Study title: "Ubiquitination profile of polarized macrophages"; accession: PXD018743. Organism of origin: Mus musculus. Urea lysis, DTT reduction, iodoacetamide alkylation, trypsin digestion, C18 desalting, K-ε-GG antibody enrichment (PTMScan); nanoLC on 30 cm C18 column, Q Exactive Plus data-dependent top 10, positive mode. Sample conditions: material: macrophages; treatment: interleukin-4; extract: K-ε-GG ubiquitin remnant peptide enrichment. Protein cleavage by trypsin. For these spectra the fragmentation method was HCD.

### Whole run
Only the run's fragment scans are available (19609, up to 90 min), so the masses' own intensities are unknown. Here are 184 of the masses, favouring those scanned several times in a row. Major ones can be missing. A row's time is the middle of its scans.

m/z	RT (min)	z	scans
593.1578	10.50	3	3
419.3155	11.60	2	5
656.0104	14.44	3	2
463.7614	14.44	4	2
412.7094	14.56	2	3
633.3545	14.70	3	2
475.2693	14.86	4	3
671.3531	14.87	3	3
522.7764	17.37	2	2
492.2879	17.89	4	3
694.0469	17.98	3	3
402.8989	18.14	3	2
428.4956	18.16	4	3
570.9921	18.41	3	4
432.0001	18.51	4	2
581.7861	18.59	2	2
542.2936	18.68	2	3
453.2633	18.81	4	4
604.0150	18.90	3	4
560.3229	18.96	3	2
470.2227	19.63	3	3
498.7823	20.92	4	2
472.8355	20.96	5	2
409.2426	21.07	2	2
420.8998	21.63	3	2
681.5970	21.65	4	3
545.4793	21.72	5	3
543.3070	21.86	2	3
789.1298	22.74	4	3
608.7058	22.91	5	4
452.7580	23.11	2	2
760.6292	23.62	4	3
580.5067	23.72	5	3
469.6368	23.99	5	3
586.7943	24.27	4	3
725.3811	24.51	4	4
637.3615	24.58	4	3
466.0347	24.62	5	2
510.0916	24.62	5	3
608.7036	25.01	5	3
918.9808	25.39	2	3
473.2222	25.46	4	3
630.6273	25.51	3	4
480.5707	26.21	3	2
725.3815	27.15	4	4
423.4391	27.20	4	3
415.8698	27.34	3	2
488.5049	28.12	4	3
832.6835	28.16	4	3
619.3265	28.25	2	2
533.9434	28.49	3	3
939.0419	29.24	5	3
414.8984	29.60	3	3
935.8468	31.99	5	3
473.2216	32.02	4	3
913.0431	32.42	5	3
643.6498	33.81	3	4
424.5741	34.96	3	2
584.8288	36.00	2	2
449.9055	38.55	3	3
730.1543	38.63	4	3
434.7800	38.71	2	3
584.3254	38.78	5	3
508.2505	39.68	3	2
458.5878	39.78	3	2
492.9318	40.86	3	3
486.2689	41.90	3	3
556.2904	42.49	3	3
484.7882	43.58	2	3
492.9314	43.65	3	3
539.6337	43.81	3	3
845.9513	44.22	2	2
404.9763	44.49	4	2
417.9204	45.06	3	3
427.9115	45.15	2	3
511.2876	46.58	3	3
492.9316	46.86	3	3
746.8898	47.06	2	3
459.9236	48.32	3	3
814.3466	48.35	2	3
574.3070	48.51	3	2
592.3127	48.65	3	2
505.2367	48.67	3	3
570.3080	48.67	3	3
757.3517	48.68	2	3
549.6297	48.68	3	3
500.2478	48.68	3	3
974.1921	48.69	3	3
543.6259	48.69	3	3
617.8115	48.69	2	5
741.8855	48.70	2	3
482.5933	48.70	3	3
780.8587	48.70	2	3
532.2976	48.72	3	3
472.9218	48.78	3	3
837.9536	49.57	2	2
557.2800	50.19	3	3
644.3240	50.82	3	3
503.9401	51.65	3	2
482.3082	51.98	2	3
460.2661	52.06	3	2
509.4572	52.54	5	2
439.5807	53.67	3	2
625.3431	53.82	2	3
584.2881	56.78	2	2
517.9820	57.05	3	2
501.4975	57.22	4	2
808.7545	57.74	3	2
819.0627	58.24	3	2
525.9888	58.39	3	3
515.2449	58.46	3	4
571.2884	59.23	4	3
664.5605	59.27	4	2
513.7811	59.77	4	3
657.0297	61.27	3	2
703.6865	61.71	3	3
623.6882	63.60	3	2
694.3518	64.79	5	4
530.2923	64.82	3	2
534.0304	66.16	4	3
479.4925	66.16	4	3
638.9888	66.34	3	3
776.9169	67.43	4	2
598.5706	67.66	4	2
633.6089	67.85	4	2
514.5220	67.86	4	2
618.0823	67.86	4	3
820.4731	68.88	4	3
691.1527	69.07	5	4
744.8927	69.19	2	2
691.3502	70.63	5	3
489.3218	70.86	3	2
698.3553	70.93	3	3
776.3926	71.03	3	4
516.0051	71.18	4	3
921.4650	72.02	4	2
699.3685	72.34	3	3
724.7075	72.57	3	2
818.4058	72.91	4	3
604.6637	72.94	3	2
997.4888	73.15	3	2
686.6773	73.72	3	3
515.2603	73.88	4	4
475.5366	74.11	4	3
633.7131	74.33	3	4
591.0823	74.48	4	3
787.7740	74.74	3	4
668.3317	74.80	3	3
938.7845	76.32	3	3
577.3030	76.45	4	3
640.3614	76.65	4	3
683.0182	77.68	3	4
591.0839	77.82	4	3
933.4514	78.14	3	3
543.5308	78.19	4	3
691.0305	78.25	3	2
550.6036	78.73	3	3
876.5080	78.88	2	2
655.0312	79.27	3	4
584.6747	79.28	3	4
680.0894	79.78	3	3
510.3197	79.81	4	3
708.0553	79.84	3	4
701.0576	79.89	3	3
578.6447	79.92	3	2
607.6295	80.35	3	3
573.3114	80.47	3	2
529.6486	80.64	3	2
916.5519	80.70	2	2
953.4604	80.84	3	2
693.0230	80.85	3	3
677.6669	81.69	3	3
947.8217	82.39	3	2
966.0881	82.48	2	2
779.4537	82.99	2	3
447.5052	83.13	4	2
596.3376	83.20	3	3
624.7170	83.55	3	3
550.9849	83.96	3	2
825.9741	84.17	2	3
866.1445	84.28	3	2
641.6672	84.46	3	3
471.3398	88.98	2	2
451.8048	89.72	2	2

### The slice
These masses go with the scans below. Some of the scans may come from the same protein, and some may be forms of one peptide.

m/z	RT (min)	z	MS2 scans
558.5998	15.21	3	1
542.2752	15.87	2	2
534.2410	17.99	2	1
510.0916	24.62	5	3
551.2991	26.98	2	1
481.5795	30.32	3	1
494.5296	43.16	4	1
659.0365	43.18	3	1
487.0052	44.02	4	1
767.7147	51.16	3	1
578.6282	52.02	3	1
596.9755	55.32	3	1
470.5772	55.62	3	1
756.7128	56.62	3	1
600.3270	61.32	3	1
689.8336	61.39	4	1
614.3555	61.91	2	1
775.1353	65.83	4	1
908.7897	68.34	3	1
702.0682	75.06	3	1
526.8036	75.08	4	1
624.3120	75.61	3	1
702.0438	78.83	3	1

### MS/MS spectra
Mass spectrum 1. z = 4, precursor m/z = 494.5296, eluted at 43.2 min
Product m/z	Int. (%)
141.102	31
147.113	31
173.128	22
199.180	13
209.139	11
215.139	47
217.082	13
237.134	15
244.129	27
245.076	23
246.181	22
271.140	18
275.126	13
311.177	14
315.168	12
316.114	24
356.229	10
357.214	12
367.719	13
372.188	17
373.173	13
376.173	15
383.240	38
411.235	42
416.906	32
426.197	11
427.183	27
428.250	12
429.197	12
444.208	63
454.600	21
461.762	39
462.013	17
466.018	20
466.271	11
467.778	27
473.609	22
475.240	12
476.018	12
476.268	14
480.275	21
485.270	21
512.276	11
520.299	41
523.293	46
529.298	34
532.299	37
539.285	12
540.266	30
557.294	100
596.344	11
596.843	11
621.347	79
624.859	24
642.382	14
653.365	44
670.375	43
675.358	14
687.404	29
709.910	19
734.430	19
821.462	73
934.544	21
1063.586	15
Annotated peaks: [(147.113, "y1"), (209.139, "HV-CO internal"), (215.139, "IT internal"), (217.082, "DE-CO internal"), (237.134, "HV internal"), (244.129, "b2"), (245.076, "DE internal"), (246.181, "y2"), (275.126, "HH internal"), (311.177, "y5++"), (316.114, "DEA internal"), (356.229, "LK(gg) internal"), (367.719, "y6++"), (372.188, "K(gg)E internal"), (373.173, "b3"), (376.173, "THH internal"), (383.240, "y3"), (411.235, "y7++"), (426.197, "b4-H2O"), (427.183, "b4-NH3"), (429.197, "DEAI internal"), (444.208, "b4"), (467.778, "y8++"), (473.609, "y11+++"), (475.240, "THHV internal"), (485.270, "LK(gg)E internal"), (512.276, "b8-H2O++"), (520.299, "y4"), (523.293, "y9-H2O++"), (529.298, "a5"), (532.299, "y9++"), (539.285, "b5-H2O"), (540.266, "b5-NH3"), (557.294, "b5"), (621.347, "y5"), (642.382, "a6"), (653.365, "y10++"), (670.375, "b6"), (709.910, "y11++"), (734.430, "y6"), (821.462, "y7"), (934.544, "y8"), (1063.586, "y9")]
Leading candidate: KDEAILK(gg)EISITHHVK
Posterior probability: 99%

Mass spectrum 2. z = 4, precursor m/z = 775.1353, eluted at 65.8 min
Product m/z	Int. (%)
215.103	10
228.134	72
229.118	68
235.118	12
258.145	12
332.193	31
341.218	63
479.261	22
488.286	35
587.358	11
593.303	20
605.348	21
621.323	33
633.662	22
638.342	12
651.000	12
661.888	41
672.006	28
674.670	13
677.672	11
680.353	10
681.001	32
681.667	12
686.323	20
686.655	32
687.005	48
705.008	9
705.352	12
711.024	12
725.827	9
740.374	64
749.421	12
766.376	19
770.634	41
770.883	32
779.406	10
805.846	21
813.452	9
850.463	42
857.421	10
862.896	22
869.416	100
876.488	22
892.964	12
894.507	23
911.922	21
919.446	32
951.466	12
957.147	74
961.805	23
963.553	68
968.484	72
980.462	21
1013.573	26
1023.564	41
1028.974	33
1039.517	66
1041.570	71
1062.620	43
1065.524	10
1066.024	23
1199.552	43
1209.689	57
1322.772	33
Annotated peaks: [(229.118, "b2"), (235.118, "PH internal"), (258.145, "y2-NH3"), (332.193, "y3"), (479.261, "y4"), (593.303, "y5"), (633.662, "b16+++"), (638.342, "b11++"), (686.323, "y17+++"), (686.655, "y17+++ M+1"), (687.005, "b17+++"), (725.827, "y12++"), (740.374, "y6"), (770.634, "precursor-H2O++++"), (770.883, "precursor-NH3++++"), (805.846, "y13++"), (857.421, "y21+++"), (869.416, "y7"), (876.488, "b8-H2O"), (892.964, "b15++"), (894.507, "b8"), (911.922, "y15++"), (919.446, "y23+++"), (951.466, "y8-NH3"), (957.147, "y24+++"), (968.484, "y8"), (980.462, "y16++"), (1013.573, "a9"), (1023.564, "b9-H2O"), (1028.974, "y17++"), (1039.517, "y9"), (1041.570, "b9"), (1065.524, "b18++"), (1066.024, "b18++ M+1"), (1199.552, "y10")]
Leading candidate: EVLADRPLFPHVLC(cam)HNC(cam)AVEFNFGQK
Posterior probability: 99%

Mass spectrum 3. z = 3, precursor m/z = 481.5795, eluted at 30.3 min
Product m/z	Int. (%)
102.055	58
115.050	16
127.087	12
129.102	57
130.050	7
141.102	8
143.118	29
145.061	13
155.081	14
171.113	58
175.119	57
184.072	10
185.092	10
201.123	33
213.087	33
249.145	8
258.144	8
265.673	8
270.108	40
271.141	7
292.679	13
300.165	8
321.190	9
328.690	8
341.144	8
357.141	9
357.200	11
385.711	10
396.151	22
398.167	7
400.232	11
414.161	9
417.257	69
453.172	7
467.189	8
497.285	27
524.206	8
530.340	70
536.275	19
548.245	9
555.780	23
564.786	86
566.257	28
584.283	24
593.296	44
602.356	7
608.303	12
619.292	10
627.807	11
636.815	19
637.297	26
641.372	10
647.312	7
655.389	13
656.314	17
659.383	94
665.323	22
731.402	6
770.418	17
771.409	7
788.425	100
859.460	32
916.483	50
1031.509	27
Annotated peaks: [(102.055, "imm. E"), (127.087, "GP-CO internal"), (143.118, "a2"), (145.061, "GS internal"), (155.081, "GP internal"), (171.113, "b2"), (175.119, "y1"), (185.092, "PD-CO internal"), (213.087, "PD internal"), (258.144, "b3"), (265.673, "y3++"), (270.108, "GPD internal"), (321.190, "y4-H2O++"), (341.144, "PDGA internal"), (357.141, "SGPD internal"), (385.711, "y5-H2O++"), (400.232, "y2-NH3"), (417.257, "y2"), (530.340, "y3"), (555.780, "y9-H2O++"), (564.786, "y9++"), (566.257, "b7-H2O"), (593.296, "y10++"), (627.807, "y11-H2O++"), (636.815, "y11++"), (637.297, "b8-H2O"), (641.372, "y4-H2O"), (656.314, "y12-H2O++"), (659.383, "y4"), (665.323, "y12++"), (770.418, "y5-H2O"), (788.425, "y5"), (859.460, "y6"), (916.483, "y7"), (1031.509, "y8")]
Leading candidate: LGSGPDGAEEIK(gg)R
Posterior probability: 99%

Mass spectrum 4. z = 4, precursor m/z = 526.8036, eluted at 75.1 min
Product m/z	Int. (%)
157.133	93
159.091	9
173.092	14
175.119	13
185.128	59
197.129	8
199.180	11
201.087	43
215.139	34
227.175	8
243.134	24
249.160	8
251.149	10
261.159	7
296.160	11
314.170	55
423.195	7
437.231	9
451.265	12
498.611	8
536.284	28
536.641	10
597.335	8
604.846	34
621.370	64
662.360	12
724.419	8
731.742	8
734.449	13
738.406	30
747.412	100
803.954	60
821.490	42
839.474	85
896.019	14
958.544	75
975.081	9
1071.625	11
Annotated peaks: [(157.133, "a2"), (173.092, "AE-CO internal"), (175.119, "y1"), (185.128, "b2"), (199.180, "II-CO internal"), (201.087, "AE internal"), (215.139, "EL-CO internal"), (227.175, "II internal"), (243.134, "EL internal"), (251.149, "HL internal"), (296.160, "b3-H2O"), (314.170, "b3"), (423.195, "GLDH internal"), (451.265, "y3"), (498.611, "y13+++"), (604.846, "y10++"), (621.370, "y5"), (662.360, "y11++"), (734.449, "y6"), (738.406, "y13-H2O++"), (747.412, "y13++"), (803.954, "y14++"), (821.490, "y7"), (839.474, "y15++"), (896.019, "y16++"), (958.544, "y8"), (1071.625, "y9")]
Leading candidate: LAELALGLDHLHSLGIIYR
Posterior probability: 99%

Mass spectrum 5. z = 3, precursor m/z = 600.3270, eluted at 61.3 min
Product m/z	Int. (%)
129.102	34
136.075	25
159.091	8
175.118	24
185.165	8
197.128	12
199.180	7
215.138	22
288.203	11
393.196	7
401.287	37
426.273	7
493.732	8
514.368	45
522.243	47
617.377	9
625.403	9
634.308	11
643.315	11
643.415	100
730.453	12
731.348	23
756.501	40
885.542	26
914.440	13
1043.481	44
Annotated peaks: [(175.118, "y1"), (288.203, "y2"), (393.196, "b6++"), (401.287, "y3"), (514.368, "y4"), (522.243, "b8++"), (625.403, "y5-H2O"), (634.308, "b10-H2O++"), (643.315, "b10++"), (643.415, "y5"), (756.501, "y6"), (885.542, "y7"), (914.440, "b7"), (1043.481, "b8")]
Leading candidate: SK(gg)RDPSEEIEILLR
Posterior probability: 99%

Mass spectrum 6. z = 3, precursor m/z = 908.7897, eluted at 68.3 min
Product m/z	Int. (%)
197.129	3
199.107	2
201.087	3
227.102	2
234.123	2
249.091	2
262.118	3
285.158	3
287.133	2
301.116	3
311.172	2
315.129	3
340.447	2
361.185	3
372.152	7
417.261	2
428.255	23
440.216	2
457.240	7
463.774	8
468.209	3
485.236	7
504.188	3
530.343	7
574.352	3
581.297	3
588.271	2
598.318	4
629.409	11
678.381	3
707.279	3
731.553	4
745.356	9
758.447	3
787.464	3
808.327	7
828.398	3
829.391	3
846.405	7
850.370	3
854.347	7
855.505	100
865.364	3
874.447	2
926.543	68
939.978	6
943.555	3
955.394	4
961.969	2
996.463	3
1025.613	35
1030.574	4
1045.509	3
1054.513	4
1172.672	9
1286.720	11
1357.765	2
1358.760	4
Annotated peaks: [(199.107, "TP internal"), (201.087, "b2"), (227.102, "PE internal"), (234.123, "NF-CO internal"), (249.091, "M(ox)T internal"), (262.118, "NF internal"), (285.158, "NGL internal"), (287.133, "a3"), (301.116, "ENG internal"), (315.129, "b3"), (361.185, "NFV internal"), (372.152, "b4"), (417.261, "y2"), (428.255, "y6++"), (457.240, "a5"), (463.774, "y7++"), (468.209, "b5-NH3"), (485.236, "b5"), (530.343, "y3"), (581.297, "b6-NH3"), (598.318, "b6"), (629.409, "y4"), (707.279, "PC(cam)YTAN internal"), (745.356, "b7"), (758.447, "y5"), (828.398, "b8-H2O"), (846.405, "b8"), (855.505, "y6"), (926.543, "y7"), (939.978, "y15++"), (1025.613, "y8"), (1172.672, "y9"), (1286.720, "y10"), (1357.765, "y11"), (1358.760, "y11 M+1")]
Leading candidate: AENGLLM(ox)TPC(cam)YTANFVAPEVLK(gg)R
Posterior probability: 99%

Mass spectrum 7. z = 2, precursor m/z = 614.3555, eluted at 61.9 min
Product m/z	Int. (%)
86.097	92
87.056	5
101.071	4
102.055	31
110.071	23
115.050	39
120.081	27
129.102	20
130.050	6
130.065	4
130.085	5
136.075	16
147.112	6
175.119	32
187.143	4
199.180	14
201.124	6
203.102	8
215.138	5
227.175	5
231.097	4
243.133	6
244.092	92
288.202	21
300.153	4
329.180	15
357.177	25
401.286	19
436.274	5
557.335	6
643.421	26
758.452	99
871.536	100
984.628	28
Annotated peaks: [(86.097, "imm. L/I"), (87.056, "a2"), (102.055, "imm. E"), (115.050, "b2"), (175.119, "y1"), (199.180, "LL-CO internal"), (215.138, "EL-CO internal"), (227.175, "LL internal"), (243.133, "EL internal"), (244.092, "b3"), (288.202, "y2"), (300.153, "GEL internal"), (329.180, "a4"), (357.177, "b4"), (401.286, "y3"), (436.274, "y6++"), (557.335, "y8++"), (643.421, "y4"), (758.452, "y5"), (871.536, "y6"), (984.628, "y7")]
Leading candidate: GGELLDK(gg)ILR
Posterior probability: 99%

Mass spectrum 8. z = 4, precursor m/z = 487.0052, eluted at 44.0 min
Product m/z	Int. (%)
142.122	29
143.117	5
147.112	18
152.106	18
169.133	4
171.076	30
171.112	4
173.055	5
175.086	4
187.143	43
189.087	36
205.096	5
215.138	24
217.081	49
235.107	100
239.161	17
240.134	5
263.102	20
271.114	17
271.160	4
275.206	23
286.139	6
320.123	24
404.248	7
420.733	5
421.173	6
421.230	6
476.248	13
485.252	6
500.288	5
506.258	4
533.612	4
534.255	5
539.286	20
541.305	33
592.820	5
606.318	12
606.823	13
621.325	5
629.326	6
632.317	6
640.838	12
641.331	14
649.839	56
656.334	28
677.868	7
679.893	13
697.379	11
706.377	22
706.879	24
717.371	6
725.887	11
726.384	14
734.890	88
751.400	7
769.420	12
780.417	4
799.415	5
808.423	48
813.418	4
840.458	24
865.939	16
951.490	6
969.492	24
Annotated peaks: [(143.117, "GL-CO internal"), (147.112, "y1"), (171.112, "GL internal"), (187.143, "a2"), (189.087, "TD-CO internal"), (205.096, "FG internal"), (215.138, "b2"), (217.081, "TD internal"), (235.107, "DF-CO internal"), (263.102, "DF internal"), (271.160, "y4++"), (275.206, "y2"), (320.123, "DFG internal"), (404.248, "y3"), (420.733, "y7++"), (421.173, "TDFG internal"), (421.230, "y7++ M+1"), (476.248, "y8-H2O++"), (485.252, "y8++"), (506.258, "a5"), (534.255, "b5"), (539.286, "y13+++"), (541.305, "y4"), (606.318, "y9++"), (606.823, "y9++ M+1"), (629.326, "b6-H2O"), (640.838, "y10-H2O++"), (641.331, "y10-NH3++"), (649.839, "y10++"), (656.334, "y5"), (697.379, "y11-H2O++"), (706.377, "y11++"), (706.879, "y11++ M+1"), (725.887, "y12-H2O++"), (726.384, "y12-NH3++"), (734.890, "y12++"), (751.400, "y6-H2O"), (769.420, "y6"), (799.415, "y13-H2O++"), (808.423, "y13++"), (840.458, "y7"), (865.939, "y14++"), (951.490, "y8-H2O"), (969.492, "y8")]
Leading candidate: LTDFGLSK(gg)EAIDHEKK
Posterior probability: 99%

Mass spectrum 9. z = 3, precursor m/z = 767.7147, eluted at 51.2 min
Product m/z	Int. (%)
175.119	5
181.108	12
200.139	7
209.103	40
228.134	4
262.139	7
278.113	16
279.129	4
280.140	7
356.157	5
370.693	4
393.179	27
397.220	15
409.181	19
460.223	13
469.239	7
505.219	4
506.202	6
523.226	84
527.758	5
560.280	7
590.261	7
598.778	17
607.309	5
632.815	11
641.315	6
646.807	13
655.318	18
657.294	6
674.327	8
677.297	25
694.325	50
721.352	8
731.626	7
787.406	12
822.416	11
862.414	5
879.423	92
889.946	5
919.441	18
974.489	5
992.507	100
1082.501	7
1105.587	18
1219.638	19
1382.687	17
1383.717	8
Annotated peaks: [(181.108, "a2"), (200.139, "NI-CO internal"), (209.103, "b2"), (228.134, "NI internal"), (262.139, "y2"), (278.113, "YN internal"), (280.140, "b3"), (393.179, "y3"), (397.220, "PGK(gg) internal"), (409.181, "b4"), (460.223, "b8++"), (505.219, "b5-H2O"), (506.202, "b5-NH3"), (523.226, "b5"), (560.280, "PGK(gg)Y internal"), (590.261, "b10-NH3++"), (598.778, "b10++"), (607.309, "y5"), (646.807, "b11-NH3++"), (655.318, "b11++"), (674.327, "PGK(gg)YN internal"), (677.297, "b7"), (721.352, "y6"), (787.406, "PGK(gg)YNI internal"), (879.423, "y8"), (889.946, "y15++"), (919.441, "b8"), (974.489, "y9-H2O"), (992.507, "y9"), (1082.501, "b9"), (1105.587, "y10"), (1219.638, "y11"), (1382.687, "y12")]
Leading candidate: HAAENPGK(gg)YNILGTNTIMDK
Posterior probability: 99%

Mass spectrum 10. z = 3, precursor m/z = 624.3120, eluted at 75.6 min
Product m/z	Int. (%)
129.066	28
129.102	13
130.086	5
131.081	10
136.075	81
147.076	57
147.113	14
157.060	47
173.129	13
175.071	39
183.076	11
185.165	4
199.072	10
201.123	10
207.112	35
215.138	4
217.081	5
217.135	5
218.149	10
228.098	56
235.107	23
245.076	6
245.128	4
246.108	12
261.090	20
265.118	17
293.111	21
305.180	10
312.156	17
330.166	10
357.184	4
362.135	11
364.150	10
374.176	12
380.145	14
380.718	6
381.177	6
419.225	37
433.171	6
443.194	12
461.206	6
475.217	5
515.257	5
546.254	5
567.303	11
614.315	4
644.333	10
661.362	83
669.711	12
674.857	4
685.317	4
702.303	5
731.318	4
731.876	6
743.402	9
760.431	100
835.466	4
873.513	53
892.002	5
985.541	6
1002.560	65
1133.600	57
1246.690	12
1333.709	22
Annotated peaks: [(129.102, "y1-H2O"), (130.086, "y1-NH3"), (136.075, "imm. Y"), (147.076, "a2"), (147.113, "y1"), (157.060, "b2-H2O"), (175.071, "b2"), (199.072, "ES-H2O internal"), (201.123, "y2-NH3"), (207.112, "AY-CO internal"), (217.081, "ES internal"), (218.149, "y2"), (228.098, "b3-H2O"), (235.107, "AY internal"), (246.108, "b3"), (261.090, "ME internal"), (265.118, "YE-CO internal"), (293.111, "YE internal"), (305.180, "y3"), (312.156, "ESL-H2O internal"), (330.166, "ESL internal"), (362.135, "YES-H2O internal"), (364.150, "AYE internal"), (374.176, "LME internal"), (380.145, "YES internal"), (380.718, "y6++"), (419.225, "y4"), (461.206, "ESLM internal"), (515.257, "K(gg)NSA internal"), (567.303, "y9++"), (644.333, "y5-NH3"), (661.362, "y5"), (731.876, "y12++"), (743.402, "y6-NH3"), (760.431, "y6"), (873.513, "y7"), (985.541, "y8-NH3"), (1002.560, "y8"), (1133.600, "y9"), (1246.690, "y10"), (1333.709, "y11")]
Leading candidate: SSAYESLMEIVK(gg)NSAK
Posterior probability: 99%

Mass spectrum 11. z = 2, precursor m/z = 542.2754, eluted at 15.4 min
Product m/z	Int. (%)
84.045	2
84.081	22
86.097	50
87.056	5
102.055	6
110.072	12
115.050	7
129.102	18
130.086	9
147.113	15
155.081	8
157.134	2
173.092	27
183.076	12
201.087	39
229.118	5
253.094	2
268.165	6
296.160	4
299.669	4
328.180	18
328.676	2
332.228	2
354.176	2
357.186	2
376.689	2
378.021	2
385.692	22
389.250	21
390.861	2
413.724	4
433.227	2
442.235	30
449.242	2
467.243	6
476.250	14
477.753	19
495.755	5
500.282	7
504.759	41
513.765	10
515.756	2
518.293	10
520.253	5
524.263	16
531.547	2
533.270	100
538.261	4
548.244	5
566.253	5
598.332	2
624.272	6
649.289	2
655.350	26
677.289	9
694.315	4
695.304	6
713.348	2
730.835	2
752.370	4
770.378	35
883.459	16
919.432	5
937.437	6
Annotated peaks: [(84.045, "imm. E-H2O"), (84.081, "imm. K-NH3"), (86.097, "imm. L/I"), (102.055, "a1"), (110.072, "imm. H"), (129.102, "y1-H2O"), (130.086, "y1-NH3"), (147.113, "y1"), (173.092, "a2"), (183.076, "b2-H2O"), (201.087, "b2"), (229.118, "ID internal"), (253.094, "DH internal"), (296.160, "b3-H2O"), (328.180, "y4++"), (376.689, "y5-H2O++"), (385.692, "y5++"), (389.250, "y2"), (433.227, "y6-H2O++"), (442.235, "y6++"), (477.753, "y7++"), (500.282, "y3-H2O"), (518.293, "y3"), (533.270, "precursor-H2O++"), (538.261, "a5"), (548.244, "b5-H2O"), (566.253, "b5"), (624.272, "DHEK(gg) internal"), (655.350, "y4"), (677.289, "b6-H2O"), (695.304, "b6"), (752.370, "y5-H2O"), (770.378, "y5"), (883.459, "y6"), (919.432, "b7-H2O"), (937.437, "b7")]
Leading candidate: EAIDHEK(gg)K
Posterior probability: 99%

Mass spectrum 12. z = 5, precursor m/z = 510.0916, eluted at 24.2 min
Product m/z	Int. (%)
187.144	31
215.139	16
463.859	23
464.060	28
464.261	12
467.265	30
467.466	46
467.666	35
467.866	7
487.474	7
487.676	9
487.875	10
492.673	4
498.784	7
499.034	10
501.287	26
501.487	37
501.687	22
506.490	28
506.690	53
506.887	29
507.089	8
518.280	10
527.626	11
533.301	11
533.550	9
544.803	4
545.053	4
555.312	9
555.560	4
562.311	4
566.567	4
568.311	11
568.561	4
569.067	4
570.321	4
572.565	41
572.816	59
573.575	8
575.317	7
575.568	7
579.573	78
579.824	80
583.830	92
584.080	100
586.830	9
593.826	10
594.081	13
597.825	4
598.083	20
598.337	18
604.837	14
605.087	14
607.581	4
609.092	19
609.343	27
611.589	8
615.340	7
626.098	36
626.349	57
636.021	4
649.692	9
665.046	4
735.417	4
Annotated peaks: -
Leading candidate: no confident match

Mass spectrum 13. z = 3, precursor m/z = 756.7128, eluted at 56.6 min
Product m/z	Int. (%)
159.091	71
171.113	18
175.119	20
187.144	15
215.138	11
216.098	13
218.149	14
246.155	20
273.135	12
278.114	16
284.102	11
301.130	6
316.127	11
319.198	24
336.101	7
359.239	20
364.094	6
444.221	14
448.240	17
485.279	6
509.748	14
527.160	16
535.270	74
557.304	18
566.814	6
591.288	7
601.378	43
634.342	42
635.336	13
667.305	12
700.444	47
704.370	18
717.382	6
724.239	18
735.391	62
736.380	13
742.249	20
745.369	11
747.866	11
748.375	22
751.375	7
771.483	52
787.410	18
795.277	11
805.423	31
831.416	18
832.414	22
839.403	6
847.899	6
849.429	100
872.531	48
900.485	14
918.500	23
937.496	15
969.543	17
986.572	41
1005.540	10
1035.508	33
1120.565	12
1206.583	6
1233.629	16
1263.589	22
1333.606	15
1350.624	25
Annotated peaks: [(159.091, "imm. W"), (171.113, "b2"), (187.144, "TL-CO internal"), (215.138, "TL internal"), (216.098, "NT internal"), (218.149, "y2"), (273.135, "NW-CO internal"), (301.130, "NW internal"), (316.127, "SGGN internal"), (319.198, "y3"), (444.221, "GSGK(gg) internal"), (448.240, "y4"), (509.748, "y9-NH3++"), (535.270, "y5"), (557.304, "b5"), (634.342, "y6"), (667.305, "y13-NH3++"), (704.370, "b6"), (717.382, "y7-H2O"), (735.391, "y7"), (787.410, "b7-H2O"), (805.423, "b7"), (831.416, "y8-H2O"), (832.414, "y8-NH3"), (847.899, "y16-NH3++"), (849.429, "y8"), (900.485, "b8-H2O"), (918.500, "b8"), (1005.540, "b9"), (1035.508, "y9"), (1206.583, "y11"), (1233.629, "b12"), (1263.589, "y12"), (1333.606, "y13-NH3"), (1350.624, "y13")]
Leading candidate: IGSGK(gg)FTLSGGNWNTVSETAK
Posterior probability: 99%

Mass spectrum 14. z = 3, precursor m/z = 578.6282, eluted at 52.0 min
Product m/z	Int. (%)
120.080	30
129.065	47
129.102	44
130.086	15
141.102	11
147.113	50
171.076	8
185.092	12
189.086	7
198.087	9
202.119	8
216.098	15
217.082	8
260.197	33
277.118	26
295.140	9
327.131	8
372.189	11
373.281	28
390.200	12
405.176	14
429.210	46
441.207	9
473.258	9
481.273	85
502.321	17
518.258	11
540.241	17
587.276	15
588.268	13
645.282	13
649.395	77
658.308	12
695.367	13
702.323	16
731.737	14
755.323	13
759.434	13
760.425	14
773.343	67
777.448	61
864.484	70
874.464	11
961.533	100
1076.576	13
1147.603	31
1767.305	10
Annotated peaks: [(120.080, "imm. F"), (129.065, "b2"), (129.102, "y1-H2O"), (130.086, "y1-NH3"), (147.113, "y1"), (185.092, "PS internal"), (189.086, "SE-CO internal"), (198.087, "b3-H2O"), (216.098, "b3"), (217.082, "SE internal"), (260.197, "y2"), (277.118, "FE internal"), (327.131, "b4-H2O"), (372.189, "EK(gg) internal"), (373.281, "y3"), (390.200, "FEL internal"), (405.176, "QFE internal"), (429.210, "K(gg)AD internal"), (481.273, "y8++"), (502.321, "y4"), (518.258, "QFEL internal"), (587.276, "b5"), (649.395, "y5"), (658.308, "b6"), (695.367, "y11++"), (755.323, "b7-H2O"), (759.434, "y6-H2O"), (760.425, "y6-NH3"), (773.343, "b7"), (777.448, "y6"), (864.484, "y7"), (961.533, "y8"), (1076.576, "y9"), (1147.603, "y10")]
Leading candidate: AGSEK(gg)ADPSQFELLK
Posterior probability: 99%

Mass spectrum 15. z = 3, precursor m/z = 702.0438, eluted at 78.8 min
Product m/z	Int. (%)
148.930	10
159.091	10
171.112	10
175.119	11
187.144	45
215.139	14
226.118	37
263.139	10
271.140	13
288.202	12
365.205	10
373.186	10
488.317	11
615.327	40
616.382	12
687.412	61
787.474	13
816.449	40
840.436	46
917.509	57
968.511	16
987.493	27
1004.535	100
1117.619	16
Annotated peaks: [(171.112, "LG internal"), (175.119, "y1"), (226.118, "PQ internal"), (288.202, "y2"), (373.186, "PQF internal"), (488.317, "y4"), (615.327, "b5"), (616.382, "y5"), (687.412, "y6"), (816.449, "y7"), (840.436, "b7"), (917.509, "y8"), (1004.535, "y9"), (1117.619, "y10")]
Leading candidate: AK(gg)LGMPQFLSTEAQSLLR
Posterior probability: 99%

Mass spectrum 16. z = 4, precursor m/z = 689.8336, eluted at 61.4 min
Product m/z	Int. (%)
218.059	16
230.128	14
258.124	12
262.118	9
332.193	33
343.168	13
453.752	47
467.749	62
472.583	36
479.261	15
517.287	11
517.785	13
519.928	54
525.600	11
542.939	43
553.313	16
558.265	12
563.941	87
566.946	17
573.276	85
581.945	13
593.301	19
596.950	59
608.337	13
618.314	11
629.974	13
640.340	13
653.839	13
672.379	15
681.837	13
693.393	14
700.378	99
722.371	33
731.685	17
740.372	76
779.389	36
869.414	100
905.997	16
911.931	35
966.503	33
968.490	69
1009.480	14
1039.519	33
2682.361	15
Compared with scan 2, the neutral mass is about 341.21 Da lighter. The peaks in common include that scan's y3, y4, y5, y6, y7, y8, y9 and y15++. Shifted by that mass, divided by the ion's charge: scan 2's b8 to 553.313 (b5 here), b9 to 700.378 (b6 here), b11++ to 467.749 (b8++ here), b15++ to 722.371 (b12++ here), b16+++ to 519.928 (b13+++ here).
Annotated peaks: [(262.118, "FN internal"), (332.193, "y3"), (343.168, "b3"), (467.749, "b8++"), (479.261, "y4"), (517.287, "b9++"), (517.785, "b9++ M+1"), (519.928, "b13+++"), (553.313, "b5"), (573.276, "b14+++"), (593.301, "y5"), (596.950, "b15+++"), (629.974, "b16+++"), (653.839, "b11++"), (672.379, "a6"), (700.378, "b6"), (722.371, "b12++"), (740.372, "y6"), (779.389, "b13++"), (869.414, "y7"), (911.931, "y15++"), (968.490, "y8"), (1039.519, "y9")]
Leading candidate: ADRPLFPHVLC(cam)HNC(cam)AVEFNFGQK
Posterior probability: 99%

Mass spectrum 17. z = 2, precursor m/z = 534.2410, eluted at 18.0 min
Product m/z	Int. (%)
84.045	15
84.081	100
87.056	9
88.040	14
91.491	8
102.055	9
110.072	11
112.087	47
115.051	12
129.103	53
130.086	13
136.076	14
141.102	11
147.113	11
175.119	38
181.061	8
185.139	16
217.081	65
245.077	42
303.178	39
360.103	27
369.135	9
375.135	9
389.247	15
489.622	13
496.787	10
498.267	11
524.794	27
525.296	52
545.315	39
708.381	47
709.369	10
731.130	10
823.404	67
Annotated peaks: [(84.045, "imm. E-H2O"), (88.040, "a1"), (102.055, "imm. E"), (112.087, "imm. R-NH3"), (136.076, "imm. Y"), (175.119, "y1"), (217.081, "a2"), (245.077, "b2"), (303.178, "y2"), (360.103, "b3"), (545.315, "y3"), (708.381, "y4"), (823.404, "y5")]
Leading candidate: DEDYK(gg)QR
Posterior probability: 99%

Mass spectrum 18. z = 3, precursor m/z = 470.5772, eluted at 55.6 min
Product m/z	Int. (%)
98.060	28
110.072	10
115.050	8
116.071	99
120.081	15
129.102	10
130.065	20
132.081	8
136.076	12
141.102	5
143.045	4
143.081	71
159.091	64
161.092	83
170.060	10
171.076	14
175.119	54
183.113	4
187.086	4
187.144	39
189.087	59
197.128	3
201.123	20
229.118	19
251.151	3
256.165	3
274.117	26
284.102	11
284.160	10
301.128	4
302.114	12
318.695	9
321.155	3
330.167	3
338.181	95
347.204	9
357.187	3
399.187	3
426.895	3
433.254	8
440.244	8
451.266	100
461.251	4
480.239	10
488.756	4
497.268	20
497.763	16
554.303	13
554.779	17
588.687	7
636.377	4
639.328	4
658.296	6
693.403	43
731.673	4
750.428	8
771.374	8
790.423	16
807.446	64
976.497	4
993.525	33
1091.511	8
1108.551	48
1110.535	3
Annotated peaks: [(136.076, "imm. Y"), (159.091, "imm. W"), (161.092, "a2"), (171.076, "b2-H2O"), (175.119, "y1"), (189.087, "b2"), (201.123, "ID-CO internal"), (229.118, "ID internal"), (274.117, "DW-CO internal"), (284.160, "b3-H2O"), (301.128, "WN internal"), (302.114, "DW internal"), (321.155, "y2-NH3"), (330.167, "TID internal"), (338.181, "y2"), (347.204, "y4++"), (357.187, "NK(gg) internal"), (399.187, "b4-H2O"), (433.254, "y3-H2O"), (451.266, "y3"), (488.756, "y6-NH3++"), (497.268, "y6++"), (554.779, "y7++"), (658.296, "DWNK(gg) internal"), (693.403, "y4"), (790.423, "y5-NH3"), (807.446, "y5"), (976.497, "y6-NH3"), (993.525, "y6"), (1108.551, "y7")]
Leading candidate: STIDWNK(gg)LYR
Posterior probability: 99%

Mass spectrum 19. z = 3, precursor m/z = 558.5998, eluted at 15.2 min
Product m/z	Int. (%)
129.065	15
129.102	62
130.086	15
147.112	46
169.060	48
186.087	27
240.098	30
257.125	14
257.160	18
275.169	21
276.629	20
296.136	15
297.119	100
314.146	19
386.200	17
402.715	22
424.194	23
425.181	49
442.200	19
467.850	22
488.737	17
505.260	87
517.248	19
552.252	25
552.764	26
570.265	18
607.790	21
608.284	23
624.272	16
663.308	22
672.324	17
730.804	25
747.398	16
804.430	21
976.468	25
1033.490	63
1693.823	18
Annotated peaks: [(129.065, "AG internal"), (129.102, "y1-H2O"), (130.086, "y1-NH3"), (147.112, "y1"), (169.060, "b2-NH3"), (186.087, "b2"), (257.125, "QQ internal"), (257.160, "y2-H2O"), (275.169, "y2"), (296.136, "b3-H2O"), (297.119, "b3-NH3"), (314.146, "b3"), (386.200, "y3-H2O"), (402.715, "y6++"), (424.194, "b4-H2O"), (425.181, "b4-NH3"), (442.200, "b4"), (488.737, "y8++"), (505.260, "y4"), (517.248, "y9++"), (552.252, "b5-H2O"), (552.764, "y10++"), (570.265, "b5"), (607.790, "y11-H2O++"), (608.284, "y11-NH3++"), (624.272, "b6-NH3"), (747.398, "y5"), (976.468, "y8"), (1033.490, "y9")]
Leading candidate: QGQQQAGGDGK(gg)TEQK
Posterior probability: 99%

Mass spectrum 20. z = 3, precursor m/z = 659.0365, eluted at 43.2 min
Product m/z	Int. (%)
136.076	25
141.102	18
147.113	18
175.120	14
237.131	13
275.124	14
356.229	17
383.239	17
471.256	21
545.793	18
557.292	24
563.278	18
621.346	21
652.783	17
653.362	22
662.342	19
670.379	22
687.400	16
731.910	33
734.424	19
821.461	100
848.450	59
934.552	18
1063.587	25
Same neutral mass as scan 1, in a different charge state and at about the same time. Shared peaks include scan 1's y1, y3, y5, y6, y7, y8, y9 and y10++.
Annotated peaks: [(147.113, "y1"), (275.124, "HH internal"), (356.229, "LK(gg) internal"), (383.239, "y3"), (557.292, "b5"), (621.346, "y5"), (653.362, "y10++"), (670.379, "b6"), (734.424, "y6"), (821.461, "y7"), (934.552, "y8"), (1063.587, "y9")]
Leading candidate: KDEAILK(gg)EISITHHVK
Posterior probability: 99%

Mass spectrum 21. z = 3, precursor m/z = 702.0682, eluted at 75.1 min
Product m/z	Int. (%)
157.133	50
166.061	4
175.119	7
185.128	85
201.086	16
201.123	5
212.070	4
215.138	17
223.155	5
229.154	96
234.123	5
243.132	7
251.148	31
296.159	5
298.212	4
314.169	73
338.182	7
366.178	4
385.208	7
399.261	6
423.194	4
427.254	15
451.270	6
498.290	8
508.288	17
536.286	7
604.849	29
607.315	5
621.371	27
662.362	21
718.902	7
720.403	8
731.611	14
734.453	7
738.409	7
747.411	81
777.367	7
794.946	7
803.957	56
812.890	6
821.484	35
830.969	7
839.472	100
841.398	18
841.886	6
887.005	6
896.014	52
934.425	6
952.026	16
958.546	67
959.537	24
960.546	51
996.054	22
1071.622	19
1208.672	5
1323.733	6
The same neutral mass as scan 4, in a different charge state and at about the same time. Shared peaks include that scan's y8, y9, y10++, y11++, y13++, y14++, y15++ and y16++.
Annotated peaks: [(157.133, "a2"), (175.119, "y1"), (185.128, "b2"), (201.086, "AE internal"), (201.123, "SL internal"), (215.138, "EL-CO internal"), (223.155, "HL-CO internal"), (243.132, "EL internal"), (251.148, "HL internal"), (296.159, "b3-H2O"), (298.212, "LAL internal"), (314.169, "b3"), (338.182, "y2"), (366.178, "LDH internal"), (385.208, "AELA internal"), (399.261, "a4"), (427.254, "b4"), (451.270, "y3"), (498.290, "b5"), (508.288, "b10-H2O++"), (604.849, "y10++"), (621.371, "y5"), (662.362, "y11++"), (718.902, "y12++"), (734.453, "y6"), (738.409, "y13-H2O++"), (747.411, "y13++"), (794.946, "y14-H2O++"), (803.957, "y14++"), (821.484, "y7"), (830.969, "y15-NH3++"), (839.472, "y15++"), (887.005, "y16-H2O++"), (896.014, "y16++"), (952.026, "y17-NH3++"), (958.546, "y8"), (960.546, "y17++"), (996.054, "y18++"), (1071.622, "y9")]
Leading candidate: LAELALGLDHLHSLGIIYR
Posterior probability: 99%

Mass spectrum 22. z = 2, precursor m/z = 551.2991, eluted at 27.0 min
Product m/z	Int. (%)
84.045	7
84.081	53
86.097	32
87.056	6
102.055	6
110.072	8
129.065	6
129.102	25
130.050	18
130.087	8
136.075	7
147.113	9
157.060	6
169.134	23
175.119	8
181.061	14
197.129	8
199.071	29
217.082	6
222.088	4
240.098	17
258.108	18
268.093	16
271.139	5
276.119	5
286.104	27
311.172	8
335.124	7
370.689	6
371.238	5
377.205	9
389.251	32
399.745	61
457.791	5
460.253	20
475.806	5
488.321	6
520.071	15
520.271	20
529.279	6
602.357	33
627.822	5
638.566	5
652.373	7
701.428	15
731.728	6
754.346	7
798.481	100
Annotated peaks: [(84.081, "imm. K-NH3"), (87.056, "imm. N"), (102.055, "a1"), (129.102, "y1-H2O"), (130.050, "b1"), (130.087, "y1-NH3"), (147.113, "y1"), (169.134, "PV-CO internal"), (197.129, "PV internal"), (199.071, "b2-H2O"), (217.082, "b2"), (276.119, "a3"), (286.104, "b3-H2O"), (311.172, "PVN internal"), (371.238, "y2-H2O"), (389.251, "y2"), (399.745, "y6++"), (488.321, "y3"), (602.357, "y4"), (652.373, "PVNVK(gg) internal"), (701.428, "y5"), (798.481, "y6")]
Leading candidate: (ac)-SSSPVNVK(gg)K
Posterior probability: 99%

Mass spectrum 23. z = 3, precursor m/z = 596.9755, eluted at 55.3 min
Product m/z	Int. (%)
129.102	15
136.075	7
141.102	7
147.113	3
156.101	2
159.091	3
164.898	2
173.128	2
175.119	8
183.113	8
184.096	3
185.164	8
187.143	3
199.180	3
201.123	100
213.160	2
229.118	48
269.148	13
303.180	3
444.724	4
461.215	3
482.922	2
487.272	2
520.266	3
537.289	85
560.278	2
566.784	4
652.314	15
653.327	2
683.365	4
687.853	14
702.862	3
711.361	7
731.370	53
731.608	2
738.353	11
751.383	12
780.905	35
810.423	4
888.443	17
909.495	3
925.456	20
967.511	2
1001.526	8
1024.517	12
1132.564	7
Annotated peaks: [(175.119, "y1"), (185.164, "LV-CO internal"), (201.123, "a2"), (213.160, "LV internal"), (229.118, "b2"), (269.148, "y4++"), (303.180, "y2"), (444.724, "y7++"), (461.215, "SK(gg)M internal"), (487.272, "K(gg)ML internal"), (520.266, "y4-NH3"), (537.289, "y4"), (566.784, "y9++"), (652.314, "y5"), (687.853, "y10++"), (731.370, "y11++"), (751.383, "y6"), (780.905, "y12++"), (888.443, "y7"), (1001.526, "y8"), (1132.564, "y9")]
Leading candidate: DLVSK(gg)MLHVDPHQR
Posterior probability: 99%

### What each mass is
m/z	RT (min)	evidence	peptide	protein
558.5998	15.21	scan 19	QGQQQAGGDGK(gg)TEQK	Hnrnpu
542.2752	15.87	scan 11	EAIDHEK(gg)K	Rps6ka1
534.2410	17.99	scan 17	DEDYK(gg)QR	Hnrnpu
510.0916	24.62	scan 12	unassigned	-
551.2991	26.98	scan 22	(ac)-SSSPVNVK(gg)K	Hnrnpu
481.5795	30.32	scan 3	LGSGPDGAEEIK(gg)R	Rps6ka1
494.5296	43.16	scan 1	KDEAILK(gg)EISITHHVK	Rps6ka1
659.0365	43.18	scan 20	KDEAILK(gg)EISITHHVK	Rps6ka1
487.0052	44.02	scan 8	LTDFGLSK(gg)EAIDHEKK	Rps6ka1
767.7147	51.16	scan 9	HAAENPGK(gg)YNILGTNTIMDK	Hnrnpu
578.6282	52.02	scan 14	AGSEK(gg)ADPSQFELLK	Rps6ka1
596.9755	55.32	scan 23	DLVSK(gg)MLHVDPHQR	Rps6ka1 (or a close relative)
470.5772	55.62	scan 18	STIDWNK(gg)LYR	Rps6ka1 (or a close relative)
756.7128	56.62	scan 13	IGSGK(gg)FTLSGGNWNTVSETAK	Rps6ka1
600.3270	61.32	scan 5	SK(gg)RDPSEEIEILLR	Rps6ka1 (or a close relative)
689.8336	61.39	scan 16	ADRPLFPHVLC(cam)HNC(cam)AVEFNFGQK	Hnrnpu
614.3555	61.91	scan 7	GGELLDK(gg)ILR	Rps6ka1 (or a close relative)
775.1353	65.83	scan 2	EVLADRPLFPHVLC(cam)HNC(cam)AVEFNFGQK	Hnrnpu
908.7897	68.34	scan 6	AENGLLM(ox)TPC(cam)YTANFVAPEVLK(gg)R	Rps6ka1 (or a close relative)
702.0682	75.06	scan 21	LAELALGLDHLHSLGIIYR	Rps6ka1
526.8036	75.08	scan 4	LAELALGLDHLHSLGIIYR	Rps6ka1
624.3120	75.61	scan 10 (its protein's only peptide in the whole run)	SSAYESLMEIVK(gg)NSAK	Kpnb1 (rests on one peptide)
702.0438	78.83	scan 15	AK(gg)LGMPQFLSTEAQSLLR	Rps6ka1

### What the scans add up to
- Scans 1, 3, 4, 5, 6, 7, 8, 11, 13, 14, 15, 18, 20, 21 and 23: 13 peptides of Ribosomal protein S6 kinase alpha-1 (Rps6ka1, P18653). These scans cover residues 36-66, 168-186, 203-218, 266-283, 294-306, 311-320, 441-454, 483-492, 555-577 and 618-652 of its 724 residues. 5 of the peptides could also come from a close relative.
- Scans 2, 9, 16, 17, 19 and 22: 6 peptides of Heterogeneous nuclear ribonucleoprotein U (Hnrnpu, Q8VEK3). These scans cover residues 2-10, 200-214, 413-438, 493-512 and 586-592 of its 800 residues.